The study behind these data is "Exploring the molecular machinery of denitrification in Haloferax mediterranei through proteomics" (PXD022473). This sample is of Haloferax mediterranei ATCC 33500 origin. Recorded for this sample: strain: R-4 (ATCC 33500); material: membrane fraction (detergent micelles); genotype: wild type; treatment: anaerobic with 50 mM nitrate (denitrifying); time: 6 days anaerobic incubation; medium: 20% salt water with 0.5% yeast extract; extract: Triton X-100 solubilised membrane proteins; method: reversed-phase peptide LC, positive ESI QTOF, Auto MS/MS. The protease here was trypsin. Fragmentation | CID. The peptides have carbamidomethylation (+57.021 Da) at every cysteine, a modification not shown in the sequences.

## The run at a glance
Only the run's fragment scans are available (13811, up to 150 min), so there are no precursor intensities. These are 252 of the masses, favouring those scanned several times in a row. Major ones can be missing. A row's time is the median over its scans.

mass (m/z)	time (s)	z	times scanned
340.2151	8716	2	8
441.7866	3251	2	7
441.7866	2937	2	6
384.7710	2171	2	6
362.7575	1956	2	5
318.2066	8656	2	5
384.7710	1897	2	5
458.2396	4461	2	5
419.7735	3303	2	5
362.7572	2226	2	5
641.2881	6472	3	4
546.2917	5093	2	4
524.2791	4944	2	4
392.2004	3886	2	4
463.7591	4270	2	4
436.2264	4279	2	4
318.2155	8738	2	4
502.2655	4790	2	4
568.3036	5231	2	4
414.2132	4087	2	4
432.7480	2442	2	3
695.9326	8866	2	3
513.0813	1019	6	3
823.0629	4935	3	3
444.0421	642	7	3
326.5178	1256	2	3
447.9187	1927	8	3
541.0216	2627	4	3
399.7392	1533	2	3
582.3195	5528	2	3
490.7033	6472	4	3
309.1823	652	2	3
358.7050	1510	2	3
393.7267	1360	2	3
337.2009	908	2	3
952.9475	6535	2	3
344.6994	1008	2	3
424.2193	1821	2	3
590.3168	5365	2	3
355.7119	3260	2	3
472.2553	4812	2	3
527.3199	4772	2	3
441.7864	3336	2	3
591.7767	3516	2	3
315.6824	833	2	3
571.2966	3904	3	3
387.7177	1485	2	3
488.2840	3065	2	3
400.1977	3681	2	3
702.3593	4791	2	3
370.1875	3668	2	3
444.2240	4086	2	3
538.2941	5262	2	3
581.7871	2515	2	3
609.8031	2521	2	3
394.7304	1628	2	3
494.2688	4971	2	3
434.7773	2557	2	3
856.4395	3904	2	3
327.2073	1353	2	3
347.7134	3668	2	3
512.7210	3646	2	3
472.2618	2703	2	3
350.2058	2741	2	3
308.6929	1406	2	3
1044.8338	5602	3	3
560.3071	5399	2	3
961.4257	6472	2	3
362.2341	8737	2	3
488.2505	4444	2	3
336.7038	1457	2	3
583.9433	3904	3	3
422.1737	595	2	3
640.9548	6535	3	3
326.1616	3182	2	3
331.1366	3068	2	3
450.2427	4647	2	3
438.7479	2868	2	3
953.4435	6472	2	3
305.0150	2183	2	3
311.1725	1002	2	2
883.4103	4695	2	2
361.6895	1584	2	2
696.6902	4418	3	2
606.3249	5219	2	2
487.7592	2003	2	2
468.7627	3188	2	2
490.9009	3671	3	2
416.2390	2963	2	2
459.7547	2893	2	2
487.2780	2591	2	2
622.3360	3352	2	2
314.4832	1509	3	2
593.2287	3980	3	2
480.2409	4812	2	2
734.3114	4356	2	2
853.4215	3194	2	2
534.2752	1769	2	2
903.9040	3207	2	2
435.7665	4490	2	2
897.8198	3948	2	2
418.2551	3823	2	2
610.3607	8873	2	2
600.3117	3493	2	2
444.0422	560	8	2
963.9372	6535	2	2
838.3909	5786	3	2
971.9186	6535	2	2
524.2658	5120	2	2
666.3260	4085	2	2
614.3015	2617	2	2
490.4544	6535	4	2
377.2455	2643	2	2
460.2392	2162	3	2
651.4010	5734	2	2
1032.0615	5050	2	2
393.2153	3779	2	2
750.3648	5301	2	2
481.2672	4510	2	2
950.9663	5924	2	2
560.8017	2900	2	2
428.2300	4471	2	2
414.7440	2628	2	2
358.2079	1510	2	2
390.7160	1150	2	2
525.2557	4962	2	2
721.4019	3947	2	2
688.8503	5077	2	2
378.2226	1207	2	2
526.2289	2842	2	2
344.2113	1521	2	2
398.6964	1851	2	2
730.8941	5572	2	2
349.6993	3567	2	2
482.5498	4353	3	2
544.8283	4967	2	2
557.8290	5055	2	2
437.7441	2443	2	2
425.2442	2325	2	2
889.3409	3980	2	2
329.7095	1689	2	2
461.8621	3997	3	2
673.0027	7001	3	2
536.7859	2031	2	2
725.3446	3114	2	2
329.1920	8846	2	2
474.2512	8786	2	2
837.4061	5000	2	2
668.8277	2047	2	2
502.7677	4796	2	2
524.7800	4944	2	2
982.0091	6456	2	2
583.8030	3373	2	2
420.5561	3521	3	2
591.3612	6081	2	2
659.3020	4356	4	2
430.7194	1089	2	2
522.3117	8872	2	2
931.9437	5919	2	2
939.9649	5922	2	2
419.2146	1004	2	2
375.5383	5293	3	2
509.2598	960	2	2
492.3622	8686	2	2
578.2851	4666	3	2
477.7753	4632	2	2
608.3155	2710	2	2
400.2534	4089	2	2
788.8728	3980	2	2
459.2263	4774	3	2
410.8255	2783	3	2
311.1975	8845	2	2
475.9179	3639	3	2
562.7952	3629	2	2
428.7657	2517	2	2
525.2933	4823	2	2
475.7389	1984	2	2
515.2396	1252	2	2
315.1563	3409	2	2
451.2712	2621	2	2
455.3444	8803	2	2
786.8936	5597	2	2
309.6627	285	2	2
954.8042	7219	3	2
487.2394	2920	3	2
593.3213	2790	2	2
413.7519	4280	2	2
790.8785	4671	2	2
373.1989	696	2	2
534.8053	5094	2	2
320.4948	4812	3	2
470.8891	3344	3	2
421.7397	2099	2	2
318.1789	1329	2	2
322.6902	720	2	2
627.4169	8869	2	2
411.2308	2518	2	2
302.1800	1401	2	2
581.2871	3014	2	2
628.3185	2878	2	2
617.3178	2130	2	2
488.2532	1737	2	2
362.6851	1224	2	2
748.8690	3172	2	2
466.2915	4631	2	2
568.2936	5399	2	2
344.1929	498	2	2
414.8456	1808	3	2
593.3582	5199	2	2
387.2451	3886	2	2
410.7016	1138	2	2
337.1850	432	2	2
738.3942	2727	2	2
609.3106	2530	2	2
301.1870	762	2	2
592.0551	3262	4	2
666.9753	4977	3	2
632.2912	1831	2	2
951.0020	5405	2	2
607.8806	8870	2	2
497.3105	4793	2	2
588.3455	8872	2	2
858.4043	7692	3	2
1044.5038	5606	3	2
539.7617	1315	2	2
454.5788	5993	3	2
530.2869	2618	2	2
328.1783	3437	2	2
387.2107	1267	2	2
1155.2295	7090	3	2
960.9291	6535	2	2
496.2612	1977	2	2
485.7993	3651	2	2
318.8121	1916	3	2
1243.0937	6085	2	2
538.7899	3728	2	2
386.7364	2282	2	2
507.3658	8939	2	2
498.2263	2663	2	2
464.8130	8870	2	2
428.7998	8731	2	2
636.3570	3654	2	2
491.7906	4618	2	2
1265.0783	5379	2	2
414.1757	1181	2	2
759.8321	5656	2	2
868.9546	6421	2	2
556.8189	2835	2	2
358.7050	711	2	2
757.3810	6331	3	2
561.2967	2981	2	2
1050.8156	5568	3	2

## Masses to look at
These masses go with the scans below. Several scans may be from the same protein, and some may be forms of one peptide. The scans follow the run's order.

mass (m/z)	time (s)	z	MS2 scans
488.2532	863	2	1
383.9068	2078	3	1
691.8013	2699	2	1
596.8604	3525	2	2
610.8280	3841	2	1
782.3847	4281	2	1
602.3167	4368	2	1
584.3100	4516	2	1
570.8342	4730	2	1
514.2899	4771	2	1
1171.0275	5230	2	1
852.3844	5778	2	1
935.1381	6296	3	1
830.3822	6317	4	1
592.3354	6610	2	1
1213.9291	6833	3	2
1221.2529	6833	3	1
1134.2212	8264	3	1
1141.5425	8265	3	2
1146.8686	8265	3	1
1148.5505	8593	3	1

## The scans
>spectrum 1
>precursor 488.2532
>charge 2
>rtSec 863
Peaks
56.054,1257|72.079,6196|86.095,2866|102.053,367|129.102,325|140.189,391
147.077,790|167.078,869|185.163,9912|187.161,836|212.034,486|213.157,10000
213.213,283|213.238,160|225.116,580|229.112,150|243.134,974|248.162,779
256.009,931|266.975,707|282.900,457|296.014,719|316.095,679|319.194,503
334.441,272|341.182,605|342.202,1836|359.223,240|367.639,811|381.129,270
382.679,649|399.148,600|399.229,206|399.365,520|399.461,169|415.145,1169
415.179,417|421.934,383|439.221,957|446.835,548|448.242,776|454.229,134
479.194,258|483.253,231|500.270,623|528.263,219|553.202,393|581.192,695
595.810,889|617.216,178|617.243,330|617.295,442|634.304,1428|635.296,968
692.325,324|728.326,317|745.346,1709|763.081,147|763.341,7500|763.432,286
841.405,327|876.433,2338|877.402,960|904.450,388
Proposed peptide: VLEGEEATK, high, 99%
Assignments:
248.162	y2
319.194	y3
448.242	y4
634.304	y6
763.341	y7
876.433	y8
213.157	b2
342.202	b3
399.229	b4
528.263	b5
129.102	y1-H2O
745.346	y7-H2O
185.163	a2
500.270	a5
243.134	internal LE
72.079	imm. V
86.095	imm. L/I

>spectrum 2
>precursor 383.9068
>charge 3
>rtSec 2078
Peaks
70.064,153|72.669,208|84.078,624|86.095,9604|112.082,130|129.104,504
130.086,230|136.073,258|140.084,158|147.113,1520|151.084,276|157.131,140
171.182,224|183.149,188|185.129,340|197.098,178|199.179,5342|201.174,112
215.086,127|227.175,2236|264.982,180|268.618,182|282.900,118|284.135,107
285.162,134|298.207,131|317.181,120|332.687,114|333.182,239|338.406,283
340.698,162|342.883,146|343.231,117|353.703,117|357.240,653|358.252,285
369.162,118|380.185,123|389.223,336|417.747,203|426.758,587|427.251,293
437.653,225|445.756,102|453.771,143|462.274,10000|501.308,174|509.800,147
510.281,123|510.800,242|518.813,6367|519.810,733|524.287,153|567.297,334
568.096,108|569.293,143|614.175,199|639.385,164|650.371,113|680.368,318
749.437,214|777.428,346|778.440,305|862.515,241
Proposed peptide: ILAGRPNAPLK, high, 99%
Assignments:
147.113	y1
639.385	y6
426.758	y8++
462.274	y9++
518.813	y10++
227.175	b2
298.207	b3
445.756	b9++
130.086	y1-NH3
199.179	a2
185.129	internal LA
70.064	imm. P
86.095	imm. L/I

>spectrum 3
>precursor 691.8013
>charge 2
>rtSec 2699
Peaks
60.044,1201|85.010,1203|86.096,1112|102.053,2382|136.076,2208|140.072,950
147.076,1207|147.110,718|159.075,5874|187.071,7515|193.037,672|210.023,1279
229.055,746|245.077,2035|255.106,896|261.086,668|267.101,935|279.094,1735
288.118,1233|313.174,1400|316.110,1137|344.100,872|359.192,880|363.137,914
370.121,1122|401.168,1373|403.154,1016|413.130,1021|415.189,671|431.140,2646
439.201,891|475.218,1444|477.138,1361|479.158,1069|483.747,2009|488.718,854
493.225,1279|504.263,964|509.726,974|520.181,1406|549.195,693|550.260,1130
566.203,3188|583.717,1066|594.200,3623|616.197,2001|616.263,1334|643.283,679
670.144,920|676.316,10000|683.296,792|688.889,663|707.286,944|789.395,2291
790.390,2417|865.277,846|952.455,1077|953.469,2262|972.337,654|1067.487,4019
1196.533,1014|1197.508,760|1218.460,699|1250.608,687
Proposed peptide: DAEDYLGDEVEK, high, 99%
Assignments:
504.263	y4
676.316	y6
789.395	y7
952.455	y8
1067.487	y9
1196.533	y10
187.071	b2
316.110	b3
431.140	b4
594.200	b5
707.286	b6
413.130	b4-H2O
1218.460	b11-H2O
159.075	a2
288.118	a3
683.296	prec-NH3++
245.077	internal ED
401.168	internal GDEV
86.096	imm. L/I
102.053	imm. E
136.076	imm. Y

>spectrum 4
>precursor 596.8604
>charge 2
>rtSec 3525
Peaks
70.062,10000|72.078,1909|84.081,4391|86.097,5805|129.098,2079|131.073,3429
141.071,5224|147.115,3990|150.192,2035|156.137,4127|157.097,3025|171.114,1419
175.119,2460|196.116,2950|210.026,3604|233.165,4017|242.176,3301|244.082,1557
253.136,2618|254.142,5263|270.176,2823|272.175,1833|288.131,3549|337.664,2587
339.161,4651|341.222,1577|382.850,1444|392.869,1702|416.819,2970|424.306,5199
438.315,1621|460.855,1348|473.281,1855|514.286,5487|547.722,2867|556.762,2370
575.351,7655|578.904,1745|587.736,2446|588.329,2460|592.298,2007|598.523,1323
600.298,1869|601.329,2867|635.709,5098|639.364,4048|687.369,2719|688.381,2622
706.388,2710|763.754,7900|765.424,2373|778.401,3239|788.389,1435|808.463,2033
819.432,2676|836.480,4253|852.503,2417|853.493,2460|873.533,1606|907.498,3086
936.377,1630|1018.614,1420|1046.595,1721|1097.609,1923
Relative to scan 2, this peptide measures about 43.01 Da heavier. Shared peaks include that scan's y1. Shifted by that mass: that scan's b2 to 270.176, b3 to 341.222.
Proposed peptide: (carb)-ILAGRPNAPLK, medium, 80%
Assignments:
147.115	y1
852.503	y8
157.097	b1
270.176	b2
341.222	b3
765.424	b7
836.480	b8
1046.595	b10
819.432	b8-NH3
1018.614	a10
70.062	imm. P
84.081	imm. K-NH3
86.097	imm. L/I

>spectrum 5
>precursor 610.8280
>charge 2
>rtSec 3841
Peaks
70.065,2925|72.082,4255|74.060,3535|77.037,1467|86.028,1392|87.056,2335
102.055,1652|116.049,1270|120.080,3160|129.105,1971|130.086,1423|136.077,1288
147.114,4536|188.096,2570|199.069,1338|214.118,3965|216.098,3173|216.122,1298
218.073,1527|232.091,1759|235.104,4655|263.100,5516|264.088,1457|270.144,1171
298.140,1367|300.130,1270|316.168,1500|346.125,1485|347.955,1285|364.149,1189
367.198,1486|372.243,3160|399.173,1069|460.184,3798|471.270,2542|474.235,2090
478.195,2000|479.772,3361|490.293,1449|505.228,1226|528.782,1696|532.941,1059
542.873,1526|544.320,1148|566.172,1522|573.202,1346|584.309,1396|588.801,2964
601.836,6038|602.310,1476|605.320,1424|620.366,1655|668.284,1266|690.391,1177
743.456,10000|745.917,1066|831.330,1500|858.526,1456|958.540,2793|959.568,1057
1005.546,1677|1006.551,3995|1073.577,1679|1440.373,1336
Proposed peptide: FDTNPVSTVLK, high, 99%
Assignments:
147.114	y1
743.456	y7
372.243	y7++
958.540	y9
479.772	y9++
1073.577	y10
263.100	b2
364.149	b3
478.195	b4
130.086	y1-NH3
471.270	y9-NH3++
528.782	y10-NH3++
460.184	b4-H2O
235.104	a2
601.836	prec-H2O++
602.310	prec-NH3++
216.098	internal TN
70.065	imm. P
72.082	imm. V
74.060	imm. T
87.056	imm. N
120.080	imm. F

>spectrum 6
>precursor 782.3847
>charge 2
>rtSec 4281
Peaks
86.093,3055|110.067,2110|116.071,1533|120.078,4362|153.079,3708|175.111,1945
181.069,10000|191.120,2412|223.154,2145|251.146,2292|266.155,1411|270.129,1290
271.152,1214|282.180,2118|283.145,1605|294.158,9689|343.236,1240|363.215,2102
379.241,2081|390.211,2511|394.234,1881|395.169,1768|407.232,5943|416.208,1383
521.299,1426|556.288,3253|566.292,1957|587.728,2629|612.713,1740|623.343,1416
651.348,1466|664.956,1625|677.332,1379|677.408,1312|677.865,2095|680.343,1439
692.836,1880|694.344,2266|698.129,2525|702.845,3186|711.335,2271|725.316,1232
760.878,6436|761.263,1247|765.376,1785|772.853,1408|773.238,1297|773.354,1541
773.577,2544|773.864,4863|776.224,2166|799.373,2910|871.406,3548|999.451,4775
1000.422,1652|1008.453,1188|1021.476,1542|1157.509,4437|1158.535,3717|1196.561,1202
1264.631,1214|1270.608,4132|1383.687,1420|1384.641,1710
Proposed peptide: (carb)-HLLSAEAQDYFAR, fairly high, 85%
Assignments:
556.288	y4
799.373	y6
999.451	y8
1157.509	y10
1270.608	y11
1383.687	y12
181.069	b1
294.158	b2
407.232	b3
694.344	b6
765.376	b7
153.079	a1
379.241	a3
773.864	prec-NH3++
120.078	imm. F

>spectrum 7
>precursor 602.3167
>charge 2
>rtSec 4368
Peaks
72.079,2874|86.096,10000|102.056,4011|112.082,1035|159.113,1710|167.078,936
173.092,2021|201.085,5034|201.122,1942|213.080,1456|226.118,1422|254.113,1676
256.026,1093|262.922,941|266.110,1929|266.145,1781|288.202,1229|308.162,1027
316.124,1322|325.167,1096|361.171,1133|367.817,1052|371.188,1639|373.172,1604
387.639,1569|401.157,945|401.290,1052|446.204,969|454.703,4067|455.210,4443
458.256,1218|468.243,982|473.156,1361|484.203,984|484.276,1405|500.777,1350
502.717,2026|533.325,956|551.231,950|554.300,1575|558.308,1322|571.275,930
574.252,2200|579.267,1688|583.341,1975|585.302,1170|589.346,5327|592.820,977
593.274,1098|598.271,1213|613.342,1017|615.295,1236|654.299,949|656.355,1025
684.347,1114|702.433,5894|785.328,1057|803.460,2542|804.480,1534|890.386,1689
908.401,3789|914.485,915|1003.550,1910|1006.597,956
Proposed peptide: EAAETIGMLLR, fairly high, 90%
Assignments:
288.202	y2
401.290	y3
589.346	y5
702.433	y6
1003.550	y9
201.085	b2
615.295	b6
458.256	y8-NH3++
254.113	b3-H2O
484.203	b5-H2O
654.299	b7-H2O
102.056	a1
173.092	a2
373.172	internal AAET
86.096	imm. L/I

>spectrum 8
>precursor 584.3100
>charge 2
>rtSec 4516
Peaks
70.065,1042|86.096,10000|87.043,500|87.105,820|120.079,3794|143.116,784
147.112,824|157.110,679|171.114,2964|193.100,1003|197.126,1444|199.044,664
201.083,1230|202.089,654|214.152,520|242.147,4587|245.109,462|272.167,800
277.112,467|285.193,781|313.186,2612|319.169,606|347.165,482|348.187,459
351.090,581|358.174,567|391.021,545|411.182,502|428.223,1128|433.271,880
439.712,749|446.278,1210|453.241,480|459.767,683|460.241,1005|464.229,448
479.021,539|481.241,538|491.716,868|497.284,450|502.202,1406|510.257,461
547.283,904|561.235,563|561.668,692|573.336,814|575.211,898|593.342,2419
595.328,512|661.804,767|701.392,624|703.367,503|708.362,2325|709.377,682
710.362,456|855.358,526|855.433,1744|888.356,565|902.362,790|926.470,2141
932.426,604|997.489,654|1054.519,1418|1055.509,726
Proposed peptide: not identified

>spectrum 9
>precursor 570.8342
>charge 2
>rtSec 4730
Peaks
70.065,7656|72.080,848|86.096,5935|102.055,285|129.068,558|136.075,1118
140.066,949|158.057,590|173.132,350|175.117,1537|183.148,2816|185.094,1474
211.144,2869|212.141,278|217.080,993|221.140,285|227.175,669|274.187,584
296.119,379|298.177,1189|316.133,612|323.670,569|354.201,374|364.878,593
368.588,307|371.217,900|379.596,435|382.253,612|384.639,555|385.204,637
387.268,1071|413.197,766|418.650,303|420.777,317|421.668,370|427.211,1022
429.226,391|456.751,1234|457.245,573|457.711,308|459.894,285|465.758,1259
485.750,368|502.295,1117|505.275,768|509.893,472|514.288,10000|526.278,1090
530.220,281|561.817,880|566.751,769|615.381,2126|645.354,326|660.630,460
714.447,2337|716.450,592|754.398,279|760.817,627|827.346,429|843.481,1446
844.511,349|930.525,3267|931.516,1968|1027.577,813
Proposed peptide: LPSEVLDLVR, high, 99%
Assignments:
175.117	y1
274.187	y2
387.268	y3
502.295	y4
615.381	y5
714.447	y6
843.481	y7
930.525	y8
465.758	y8++
1027.577	y9
514.288	y9++
211.144	b2
298.177	b3
427.211	b4
526.278	b5
754.398	b7
456.751	y8-H2O++
457.245	y8-NH3++
505.275	y9-H2O++
183.148	a2
561.817	prec-H2O++
217.080	internal SE
413.197	internal PSEV
70.065	imm. P
72.080	imm. V
86.096	imm. L/I
102.055	imm. E

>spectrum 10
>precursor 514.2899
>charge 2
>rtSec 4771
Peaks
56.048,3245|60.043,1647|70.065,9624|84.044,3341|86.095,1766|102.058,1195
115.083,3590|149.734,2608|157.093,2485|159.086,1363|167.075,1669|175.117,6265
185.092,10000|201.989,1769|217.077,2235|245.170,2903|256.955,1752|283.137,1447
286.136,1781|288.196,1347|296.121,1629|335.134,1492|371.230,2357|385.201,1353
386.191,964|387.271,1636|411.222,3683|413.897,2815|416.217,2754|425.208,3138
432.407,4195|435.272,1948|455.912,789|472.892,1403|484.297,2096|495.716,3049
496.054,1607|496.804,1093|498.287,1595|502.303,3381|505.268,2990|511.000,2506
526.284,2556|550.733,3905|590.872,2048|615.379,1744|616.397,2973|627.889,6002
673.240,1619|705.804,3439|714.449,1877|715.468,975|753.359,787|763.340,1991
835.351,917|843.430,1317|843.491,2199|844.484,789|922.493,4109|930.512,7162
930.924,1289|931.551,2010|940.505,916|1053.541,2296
Compared with scan 9, this peptide measures about 113.09 Da lighter. Recurring here: scan 9's y1, y3, y4, y5, y6, y7 and y8. Shifted by that mass: that scan's b3 to 185.092 (b2 here).
Proposed peptide: PSEVLDLVR, high, 99%
Assignments:
175.117	y1
387.271	y3
502.303	y4
615.379	y5
714.449	y6
843.491	y7
930.512	y8
185.092	b2
526.284	b5
296.121	b3-H2O
286.136	a3
498.287	a5
70.065	imm. P
84.044	imm. E-H2O
86.095	imm. L/I

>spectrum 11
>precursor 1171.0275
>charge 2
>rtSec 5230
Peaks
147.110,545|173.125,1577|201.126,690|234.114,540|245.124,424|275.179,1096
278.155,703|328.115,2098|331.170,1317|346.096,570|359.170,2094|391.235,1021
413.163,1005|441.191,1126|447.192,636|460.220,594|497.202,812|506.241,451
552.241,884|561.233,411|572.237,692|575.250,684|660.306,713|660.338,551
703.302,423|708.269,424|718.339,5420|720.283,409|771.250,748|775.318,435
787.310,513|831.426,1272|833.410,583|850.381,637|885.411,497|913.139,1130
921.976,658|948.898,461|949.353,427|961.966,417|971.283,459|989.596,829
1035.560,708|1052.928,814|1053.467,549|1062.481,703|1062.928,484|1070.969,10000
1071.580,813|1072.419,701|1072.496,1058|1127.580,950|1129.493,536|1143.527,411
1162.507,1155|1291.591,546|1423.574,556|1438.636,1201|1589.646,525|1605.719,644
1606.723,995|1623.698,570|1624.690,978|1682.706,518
Proposed peptide: TVPFNTDQFDESEIPDDIMK, fairly high, 90%
Assignments:
278.155	y2
391.235	y3
718.339	y6
831.426	y7
1291.591	y11
1438.636	y12
948.898	y16++
1070.969	y18++
201.126	b2
660.338	b6
1623.698	b14
885.411	b8-H2O
1605.719	b14-H2O
1606.723	b14-NH3
1162.507	prec-NH3++
328.115	internal PDD
359.170	internal PFN
460.220	internal PFNT
572.237	internal PDDIM
703.302	internal PFNTDQ
1624.690	b14 13C

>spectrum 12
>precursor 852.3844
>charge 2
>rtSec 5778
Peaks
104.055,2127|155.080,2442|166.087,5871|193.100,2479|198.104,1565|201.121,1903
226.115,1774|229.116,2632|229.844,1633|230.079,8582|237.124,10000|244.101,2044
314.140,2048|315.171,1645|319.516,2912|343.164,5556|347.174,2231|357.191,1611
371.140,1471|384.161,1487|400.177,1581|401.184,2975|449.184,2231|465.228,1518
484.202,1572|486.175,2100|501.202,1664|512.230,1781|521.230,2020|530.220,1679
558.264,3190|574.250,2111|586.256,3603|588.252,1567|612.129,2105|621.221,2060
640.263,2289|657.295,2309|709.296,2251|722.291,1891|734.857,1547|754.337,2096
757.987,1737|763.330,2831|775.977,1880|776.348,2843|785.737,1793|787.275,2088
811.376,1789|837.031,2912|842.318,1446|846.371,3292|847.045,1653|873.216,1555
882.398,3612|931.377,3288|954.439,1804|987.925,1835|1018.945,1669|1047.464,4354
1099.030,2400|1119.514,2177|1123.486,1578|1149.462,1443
Proposed peptide: DNIGWAPTYSSFQAF, high, 99%
Assignments:
166.087	y1
237.124	y2
1047.464	y9
230.079	b2
343.164	b3
400.177	b4
586.256	b5
657.295	b6
754.337	b7
640.263	b6-NH3
315.171	a3
558.264	a5
357.191	internal IGW

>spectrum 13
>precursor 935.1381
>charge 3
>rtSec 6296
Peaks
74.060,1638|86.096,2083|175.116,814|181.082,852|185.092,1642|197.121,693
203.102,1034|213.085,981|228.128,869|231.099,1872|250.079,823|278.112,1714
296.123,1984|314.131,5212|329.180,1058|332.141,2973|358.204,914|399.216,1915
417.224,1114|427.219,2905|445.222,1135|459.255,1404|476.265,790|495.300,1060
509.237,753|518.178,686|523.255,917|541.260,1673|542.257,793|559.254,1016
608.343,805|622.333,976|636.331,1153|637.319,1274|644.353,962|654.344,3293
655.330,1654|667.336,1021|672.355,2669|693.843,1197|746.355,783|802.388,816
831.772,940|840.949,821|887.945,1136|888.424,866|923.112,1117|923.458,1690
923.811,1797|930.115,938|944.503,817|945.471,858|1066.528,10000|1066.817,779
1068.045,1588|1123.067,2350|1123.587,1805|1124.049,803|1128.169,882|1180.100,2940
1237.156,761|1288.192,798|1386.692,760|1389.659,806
Proposed peptide: ETTINLPFITATDSGPVHLEYDLTR, fairly high, 90%
Assignments:
175.116	y1
667.336	y5
1386.692	y12
693.843	y12++
887.945	y16++
1066.528	y19++
1123.067	y20++
1180.100	y21++
231.099	b2
332.141	b3
445.222	b4
672.355	b6
213.085	b2-H2O
314.131	b3-H2O
427.219	b4-H2O
541.260	b5-H2O
654.344	b6-H2O
655.330	b6-NH3
203.102	a2
644.353	a6
329.180	internal TIN
459.255	internal PFIT
74.060	imm. T
86.096	imm. L/I

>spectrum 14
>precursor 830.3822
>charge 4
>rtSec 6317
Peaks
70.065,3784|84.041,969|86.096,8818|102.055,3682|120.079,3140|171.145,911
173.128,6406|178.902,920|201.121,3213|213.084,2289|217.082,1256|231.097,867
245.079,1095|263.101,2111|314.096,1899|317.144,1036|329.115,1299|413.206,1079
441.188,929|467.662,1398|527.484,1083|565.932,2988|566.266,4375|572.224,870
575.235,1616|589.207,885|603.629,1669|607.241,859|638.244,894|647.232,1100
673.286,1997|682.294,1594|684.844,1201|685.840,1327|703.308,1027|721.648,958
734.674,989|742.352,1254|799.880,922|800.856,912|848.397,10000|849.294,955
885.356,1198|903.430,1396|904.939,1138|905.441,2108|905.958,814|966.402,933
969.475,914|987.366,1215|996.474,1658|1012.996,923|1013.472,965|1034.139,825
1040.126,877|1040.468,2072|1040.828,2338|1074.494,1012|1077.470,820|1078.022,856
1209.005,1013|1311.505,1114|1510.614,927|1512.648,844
Proposed peptide: TVPFNTDQFDESEIPDDIMKFPETEAFR, fairly high, 90%
Assignments:
996.474	y8
684.844	y11++
742.352	y12++
799.880	y13++
848.397	y14++
565.932	y14+++
904.939	y15++
603.629	y15+++
969.475	y16++
1040.126	y26+++
201.121	b2
1510.614	b13
173.128	a2
213.084	internal PD
231.097	internal ET
263.101	internal FD
70.065	imm. P
86.096	imm. L/I
102.055	imm. E
120.079	imm. F
566.266	y14+++ 13C
905.441	y15++ 13C
1040.468	y26+++ 13C

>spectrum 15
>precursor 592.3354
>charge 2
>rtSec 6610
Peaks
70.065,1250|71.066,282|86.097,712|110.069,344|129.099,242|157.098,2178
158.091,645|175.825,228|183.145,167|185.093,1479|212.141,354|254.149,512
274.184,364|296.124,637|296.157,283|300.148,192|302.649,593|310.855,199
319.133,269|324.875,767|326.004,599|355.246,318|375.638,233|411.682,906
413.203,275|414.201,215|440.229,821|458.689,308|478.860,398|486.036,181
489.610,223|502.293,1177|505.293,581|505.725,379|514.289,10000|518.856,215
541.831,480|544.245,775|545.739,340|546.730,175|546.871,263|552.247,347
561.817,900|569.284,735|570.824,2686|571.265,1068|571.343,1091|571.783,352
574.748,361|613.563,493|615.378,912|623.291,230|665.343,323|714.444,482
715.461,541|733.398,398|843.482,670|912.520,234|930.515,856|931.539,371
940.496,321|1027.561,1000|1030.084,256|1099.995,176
Relative to scan 9, this peptide measures about 43.00 Da heavier. Recurring here: that scan's y2, y4, y5, y6, y7, y8, y9 and y9++. Shifted by that mass: that scan's b2 to 254.149, b5 to 569.284.
Proposed peptide: (carb)-LPSEVLDLVR, fairly high, 85%
Assignments:
274.184	y2
502.293	y4
615.378	y5
714.444	y6
843.482	y7
930.515	y8
1027.561	y9
514.289	y9++
157.098	b1
254.149	b2
569.284	b5
158.091	y1-NH3
912.520	y8-H2O
505.293	y9-H2O++
129.099	a1
70.065	imm. P
86.097	imm. L/I

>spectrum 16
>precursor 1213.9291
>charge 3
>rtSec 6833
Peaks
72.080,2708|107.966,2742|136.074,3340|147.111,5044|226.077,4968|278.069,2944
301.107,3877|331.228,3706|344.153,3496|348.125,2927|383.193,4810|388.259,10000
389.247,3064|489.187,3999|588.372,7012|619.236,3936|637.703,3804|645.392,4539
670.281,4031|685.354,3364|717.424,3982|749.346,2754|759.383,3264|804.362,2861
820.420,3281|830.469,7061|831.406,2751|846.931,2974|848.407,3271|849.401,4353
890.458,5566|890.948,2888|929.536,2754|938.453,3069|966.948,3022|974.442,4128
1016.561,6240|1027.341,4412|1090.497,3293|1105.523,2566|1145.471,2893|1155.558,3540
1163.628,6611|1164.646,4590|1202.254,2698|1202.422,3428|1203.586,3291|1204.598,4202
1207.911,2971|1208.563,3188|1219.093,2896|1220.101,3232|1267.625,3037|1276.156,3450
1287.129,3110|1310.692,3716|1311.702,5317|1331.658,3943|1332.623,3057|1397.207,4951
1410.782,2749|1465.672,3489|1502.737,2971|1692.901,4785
Proposed peptide: YNSAAELVNQIQTEGQNSPADVFFSVNAGSLGALK, high, 99%
Assignments:
147.111	y1
331.228	y3
388.259	y4
588.372	y6
645.392	y7
830.469	y9
929.536	y10
1016.561	y11
1163.628	y12
1310.692	y13
1692.901	y17
846.931	y17++
890.458	y18++
1219.093	y24++
1502.737	y29++
749.346	b7
848.407	b8
1090.497	b10
1203.586	b11
1331.658	b12
348.125	b3-NH3
619.236	b6-NH3
1207.911	prec-H2O+++
344.153	internal NSAA
72.080	imm. V
136.074	imm. Y
1204.598	b11 13C
1311.702	y13 13C

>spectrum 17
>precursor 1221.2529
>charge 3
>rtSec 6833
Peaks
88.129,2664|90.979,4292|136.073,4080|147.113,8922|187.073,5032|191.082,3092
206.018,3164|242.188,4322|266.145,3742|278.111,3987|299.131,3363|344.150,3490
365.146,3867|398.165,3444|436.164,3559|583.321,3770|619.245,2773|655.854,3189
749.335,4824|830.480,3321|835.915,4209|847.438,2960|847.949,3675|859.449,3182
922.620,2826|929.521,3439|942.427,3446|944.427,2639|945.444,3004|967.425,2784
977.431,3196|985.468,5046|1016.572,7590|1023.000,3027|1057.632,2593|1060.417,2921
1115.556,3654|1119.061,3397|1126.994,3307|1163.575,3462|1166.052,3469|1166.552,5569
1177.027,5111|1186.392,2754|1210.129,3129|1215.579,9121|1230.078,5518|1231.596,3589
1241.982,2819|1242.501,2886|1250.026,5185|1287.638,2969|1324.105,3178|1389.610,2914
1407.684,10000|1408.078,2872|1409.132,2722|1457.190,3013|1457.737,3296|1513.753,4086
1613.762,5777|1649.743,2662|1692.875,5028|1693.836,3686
Proposed peptide: YNSAAELVNQIQTEGQNSPADVFFSVNAGSLGALK and a sodium ion in place of a proton (+21.982 Da), position not fixed by the fragments, low, 40%
Assignments:
147.113	y1
830.480	y9
929.521	y10
1016.572	y11
655.854	y13++
1692.875	y17
1115.556	y22++
1166.052	y23++
1230.078	y24++
1407.684	y27++
1457.190	y28++
1513.753	y29++
1613.762	y31++
278.111	b2
365.146	b3
749.335	b7
619.245	b6-NH3
944.427	b9-H2O
945.444	b9-NH3
1215.579	prec-NH3+++
299.131	internal NSP
136.073	imm. Y
1166.552	y23++ 13C

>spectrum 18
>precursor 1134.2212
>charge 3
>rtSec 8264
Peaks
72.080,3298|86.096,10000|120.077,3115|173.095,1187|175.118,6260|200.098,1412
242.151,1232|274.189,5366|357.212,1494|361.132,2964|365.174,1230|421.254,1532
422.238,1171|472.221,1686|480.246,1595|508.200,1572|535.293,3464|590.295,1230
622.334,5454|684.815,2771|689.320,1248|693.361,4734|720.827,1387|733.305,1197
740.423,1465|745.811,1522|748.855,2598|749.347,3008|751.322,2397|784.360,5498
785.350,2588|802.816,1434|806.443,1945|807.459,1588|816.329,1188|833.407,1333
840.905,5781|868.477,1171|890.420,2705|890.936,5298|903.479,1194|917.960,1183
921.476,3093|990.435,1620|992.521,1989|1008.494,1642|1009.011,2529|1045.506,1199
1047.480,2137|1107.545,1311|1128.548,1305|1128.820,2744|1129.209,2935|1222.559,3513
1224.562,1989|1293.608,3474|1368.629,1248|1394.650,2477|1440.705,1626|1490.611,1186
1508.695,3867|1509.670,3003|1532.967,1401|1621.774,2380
Proposed peptide: TAFTSGDAGSIFNVAGALVLNTADDADLASNFVR, high, 99%
Assignments:
175.118	y1
274.189	y2
421.254	y3
535.293	y4
622.334	y5
693.361	y6
806.443	y7
921.476	y8
992.521	y9
1107.545	y10
1222.559	y11
1293.608	y12
1394.650	y13
1508.695	y14
1621.774	y15
173.095	b2
751.322	b8
1368.629	b14
903.479	y8-H2O
689.320	y13-NH3++
1008.494	y20-NH3++
733.305	b8-H2O
990.435	b11-H2O
1128.548	prec-NH3+++
242.151	internal GAL
361.132	internal TSGD
72.080	imm. V
86.096	imm. L/I

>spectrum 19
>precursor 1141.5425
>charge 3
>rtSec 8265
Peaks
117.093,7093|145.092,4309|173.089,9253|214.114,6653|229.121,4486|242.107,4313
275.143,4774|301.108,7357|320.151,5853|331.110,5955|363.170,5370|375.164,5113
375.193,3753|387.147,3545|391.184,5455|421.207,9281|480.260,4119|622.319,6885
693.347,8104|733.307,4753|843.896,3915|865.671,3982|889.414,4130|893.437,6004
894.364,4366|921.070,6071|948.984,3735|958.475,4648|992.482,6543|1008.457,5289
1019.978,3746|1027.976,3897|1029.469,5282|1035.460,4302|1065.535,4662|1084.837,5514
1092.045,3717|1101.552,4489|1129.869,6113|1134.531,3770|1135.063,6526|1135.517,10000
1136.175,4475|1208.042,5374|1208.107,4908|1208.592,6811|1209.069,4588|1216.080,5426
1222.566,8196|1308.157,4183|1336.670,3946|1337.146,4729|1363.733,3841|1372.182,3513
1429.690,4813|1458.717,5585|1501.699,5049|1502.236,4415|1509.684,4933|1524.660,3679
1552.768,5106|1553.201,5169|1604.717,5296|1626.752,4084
Proposed peptide: unidentified

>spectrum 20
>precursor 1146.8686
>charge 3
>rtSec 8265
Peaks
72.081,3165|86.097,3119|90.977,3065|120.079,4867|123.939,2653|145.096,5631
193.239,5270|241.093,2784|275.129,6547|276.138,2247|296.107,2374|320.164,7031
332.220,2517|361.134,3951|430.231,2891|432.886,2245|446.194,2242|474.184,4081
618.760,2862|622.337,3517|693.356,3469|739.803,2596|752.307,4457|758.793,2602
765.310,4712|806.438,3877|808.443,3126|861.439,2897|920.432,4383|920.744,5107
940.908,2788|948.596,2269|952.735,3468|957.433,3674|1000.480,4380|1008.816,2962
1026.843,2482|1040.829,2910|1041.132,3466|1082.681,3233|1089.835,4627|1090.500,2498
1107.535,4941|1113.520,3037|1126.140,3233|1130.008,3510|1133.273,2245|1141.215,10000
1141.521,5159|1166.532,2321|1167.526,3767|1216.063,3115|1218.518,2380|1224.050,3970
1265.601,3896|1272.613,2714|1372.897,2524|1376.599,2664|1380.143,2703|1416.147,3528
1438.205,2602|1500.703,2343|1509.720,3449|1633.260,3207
Proposed peptide: TAFTSGDAGSIFNVAGALVLNTADDADLASNFVR with a calcium ion in place of two protons (+37.947 Da) (unlocalised), low, 40%
Assignments:
622.337	y5
693.356	y6
806.438	y7
1107.535	y10
1000.480	y19++
1216.063	y23++
1272.613	y24++
1380.143	y27++
1509.720	y30++
320.164	b3
1090.500	y10-NH3
765.310	y14-NH3++
1500.703	y30-H2O++
145.096	a2
1141.215	prec-NH3+++
361.134	internal TSGD
72.081	imm. V
86.097	imm. L/I
120.079	imm. F

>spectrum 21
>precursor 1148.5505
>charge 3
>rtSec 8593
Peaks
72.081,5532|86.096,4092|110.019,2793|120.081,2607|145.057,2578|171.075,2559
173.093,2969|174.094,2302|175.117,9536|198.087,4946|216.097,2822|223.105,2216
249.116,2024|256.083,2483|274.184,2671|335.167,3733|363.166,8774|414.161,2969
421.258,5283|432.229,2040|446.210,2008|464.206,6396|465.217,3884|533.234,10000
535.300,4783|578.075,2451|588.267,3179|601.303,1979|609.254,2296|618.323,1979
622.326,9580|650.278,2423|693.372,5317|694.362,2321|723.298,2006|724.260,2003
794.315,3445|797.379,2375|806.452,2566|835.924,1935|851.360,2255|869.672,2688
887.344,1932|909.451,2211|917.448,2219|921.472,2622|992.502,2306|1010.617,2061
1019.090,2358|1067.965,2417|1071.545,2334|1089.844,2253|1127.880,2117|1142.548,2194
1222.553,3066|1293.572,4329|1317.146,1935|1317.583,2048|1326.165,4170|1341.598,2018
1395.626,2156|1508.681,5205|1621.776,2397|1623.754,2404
Compared with scan 18, this peptide measures about 42.99 Da heavier. The peaks in common include that scan's y5, y6, y7, y8, y9, y11, y14 and y15. Moved by the same mass: that scan's b8 to 794.315.
Proposed peptide: (carb)-TAFTSGDAGSIFNVAGALVLNTADDADLASNFVR, fairly high, 90%
Assignments:
175.117	y1
274.184	y2
421.258	y3
535.300	y4
622.326	y5
693.372	y6
806.452	y7
921.472	y8
992.502	y9
1222.553	y11
1508.681	y14
1621.776	y15
917.448	y17++
216.097	b2
363.166	b3
464.206	b4
723.298	b7
794.315	b8
851.360	b9
1317.146	y26-NH3++
198.087	b2-H2O
446.210	b4-H2O
533.234	b5-H2O
335.167	a3
1142.548	prec-H2O+++
173.093	internal TA
72.081	imm. V
86.096	imm. L/I
120.081	imm. F

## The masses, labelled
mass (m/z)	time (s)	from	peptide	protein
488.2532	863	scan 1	VLEGEEATK	sfuA
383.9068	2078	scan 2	ILAGRPNAPLK	sfuA
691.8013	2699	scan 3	DAEDYLGDEVEK	dnaK
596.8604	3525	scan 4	(carb)-ILAGRPNAPLK (uncertain)	sfuA, if the peptide is right
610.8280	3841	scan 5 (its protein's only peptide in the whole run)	FDTNPVSTVLK	hutI (rests on one peptide)
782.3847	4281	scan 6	(carb)-HLLSAEAQDYFAR	sfuA
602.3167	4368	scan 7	EAAETIGMLLR	gatE
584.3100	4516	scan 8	not assigned	-
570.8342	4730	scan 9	LPSEVLDLVR	sfuA
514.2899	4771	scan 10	PSEVLDLVR	sfuA
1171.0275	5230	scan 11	TVPFNTDQFDESEIPDDIMK	sfuA
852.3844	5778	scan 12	DNIGWAPTYSSFQAF	sfuA
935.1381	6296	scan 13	ETTINLPFITATDSGPVHLEYDLTR	dnaK
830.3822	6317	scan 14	TVPFNTDQFDESEIPDDIMKFPETEAFR	sfuA
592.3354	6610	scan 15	(carb)-LPSEVLDLVR	sfuA
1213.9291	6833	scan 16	YNSAAELVNQIQTEGQNSPADVFFSVNAGSLGALK	sfuA
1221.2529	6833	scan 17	YNSAAELVNQIQTEGQNSPADVFFSVNAGSLGALK + a sodium ion in place of a proton (+21.982 Da) (site open) (only a guess)	sfuA, if the peptide is right
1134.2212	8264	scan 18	TAFTSGDAGSIFNVAGALVLNTADDADLASNFVR	sfuA
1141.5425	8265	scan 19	not assigned	-
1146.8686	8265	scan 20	TAFTSGDAGSIFNVAGALVLNTADDADLASNFVR and a calcium ion in place of two protons (+37.947 Da), position not fixed by the fragments (only a guess)	sfuA, if the peptide is right
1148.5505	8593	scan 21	(carb)-TAFTSGDAGSIFNVAGALVLNTADDADLASNFVR	sfuA

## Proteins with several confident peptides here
- Scans 1, 2, 6, 9, 10, 11, 12, 14, 15, 16, 18 and 21: 10 peptides of ABC-type iron(III) transport system,substrate-binding protein (sfuA, I3R5I9). These scans cover residues 112-146, 154-163, 182-224, 230-238 and 280-337 of its 387 residues. Scans 4, 17 and 20 may belong here too.
- Scans 3 and 13: 2 peptides of Chaperone protein DnaK (dnaK, Q9HHB9). These scans cover residues 105-116 and 252-276 of its 625 residues.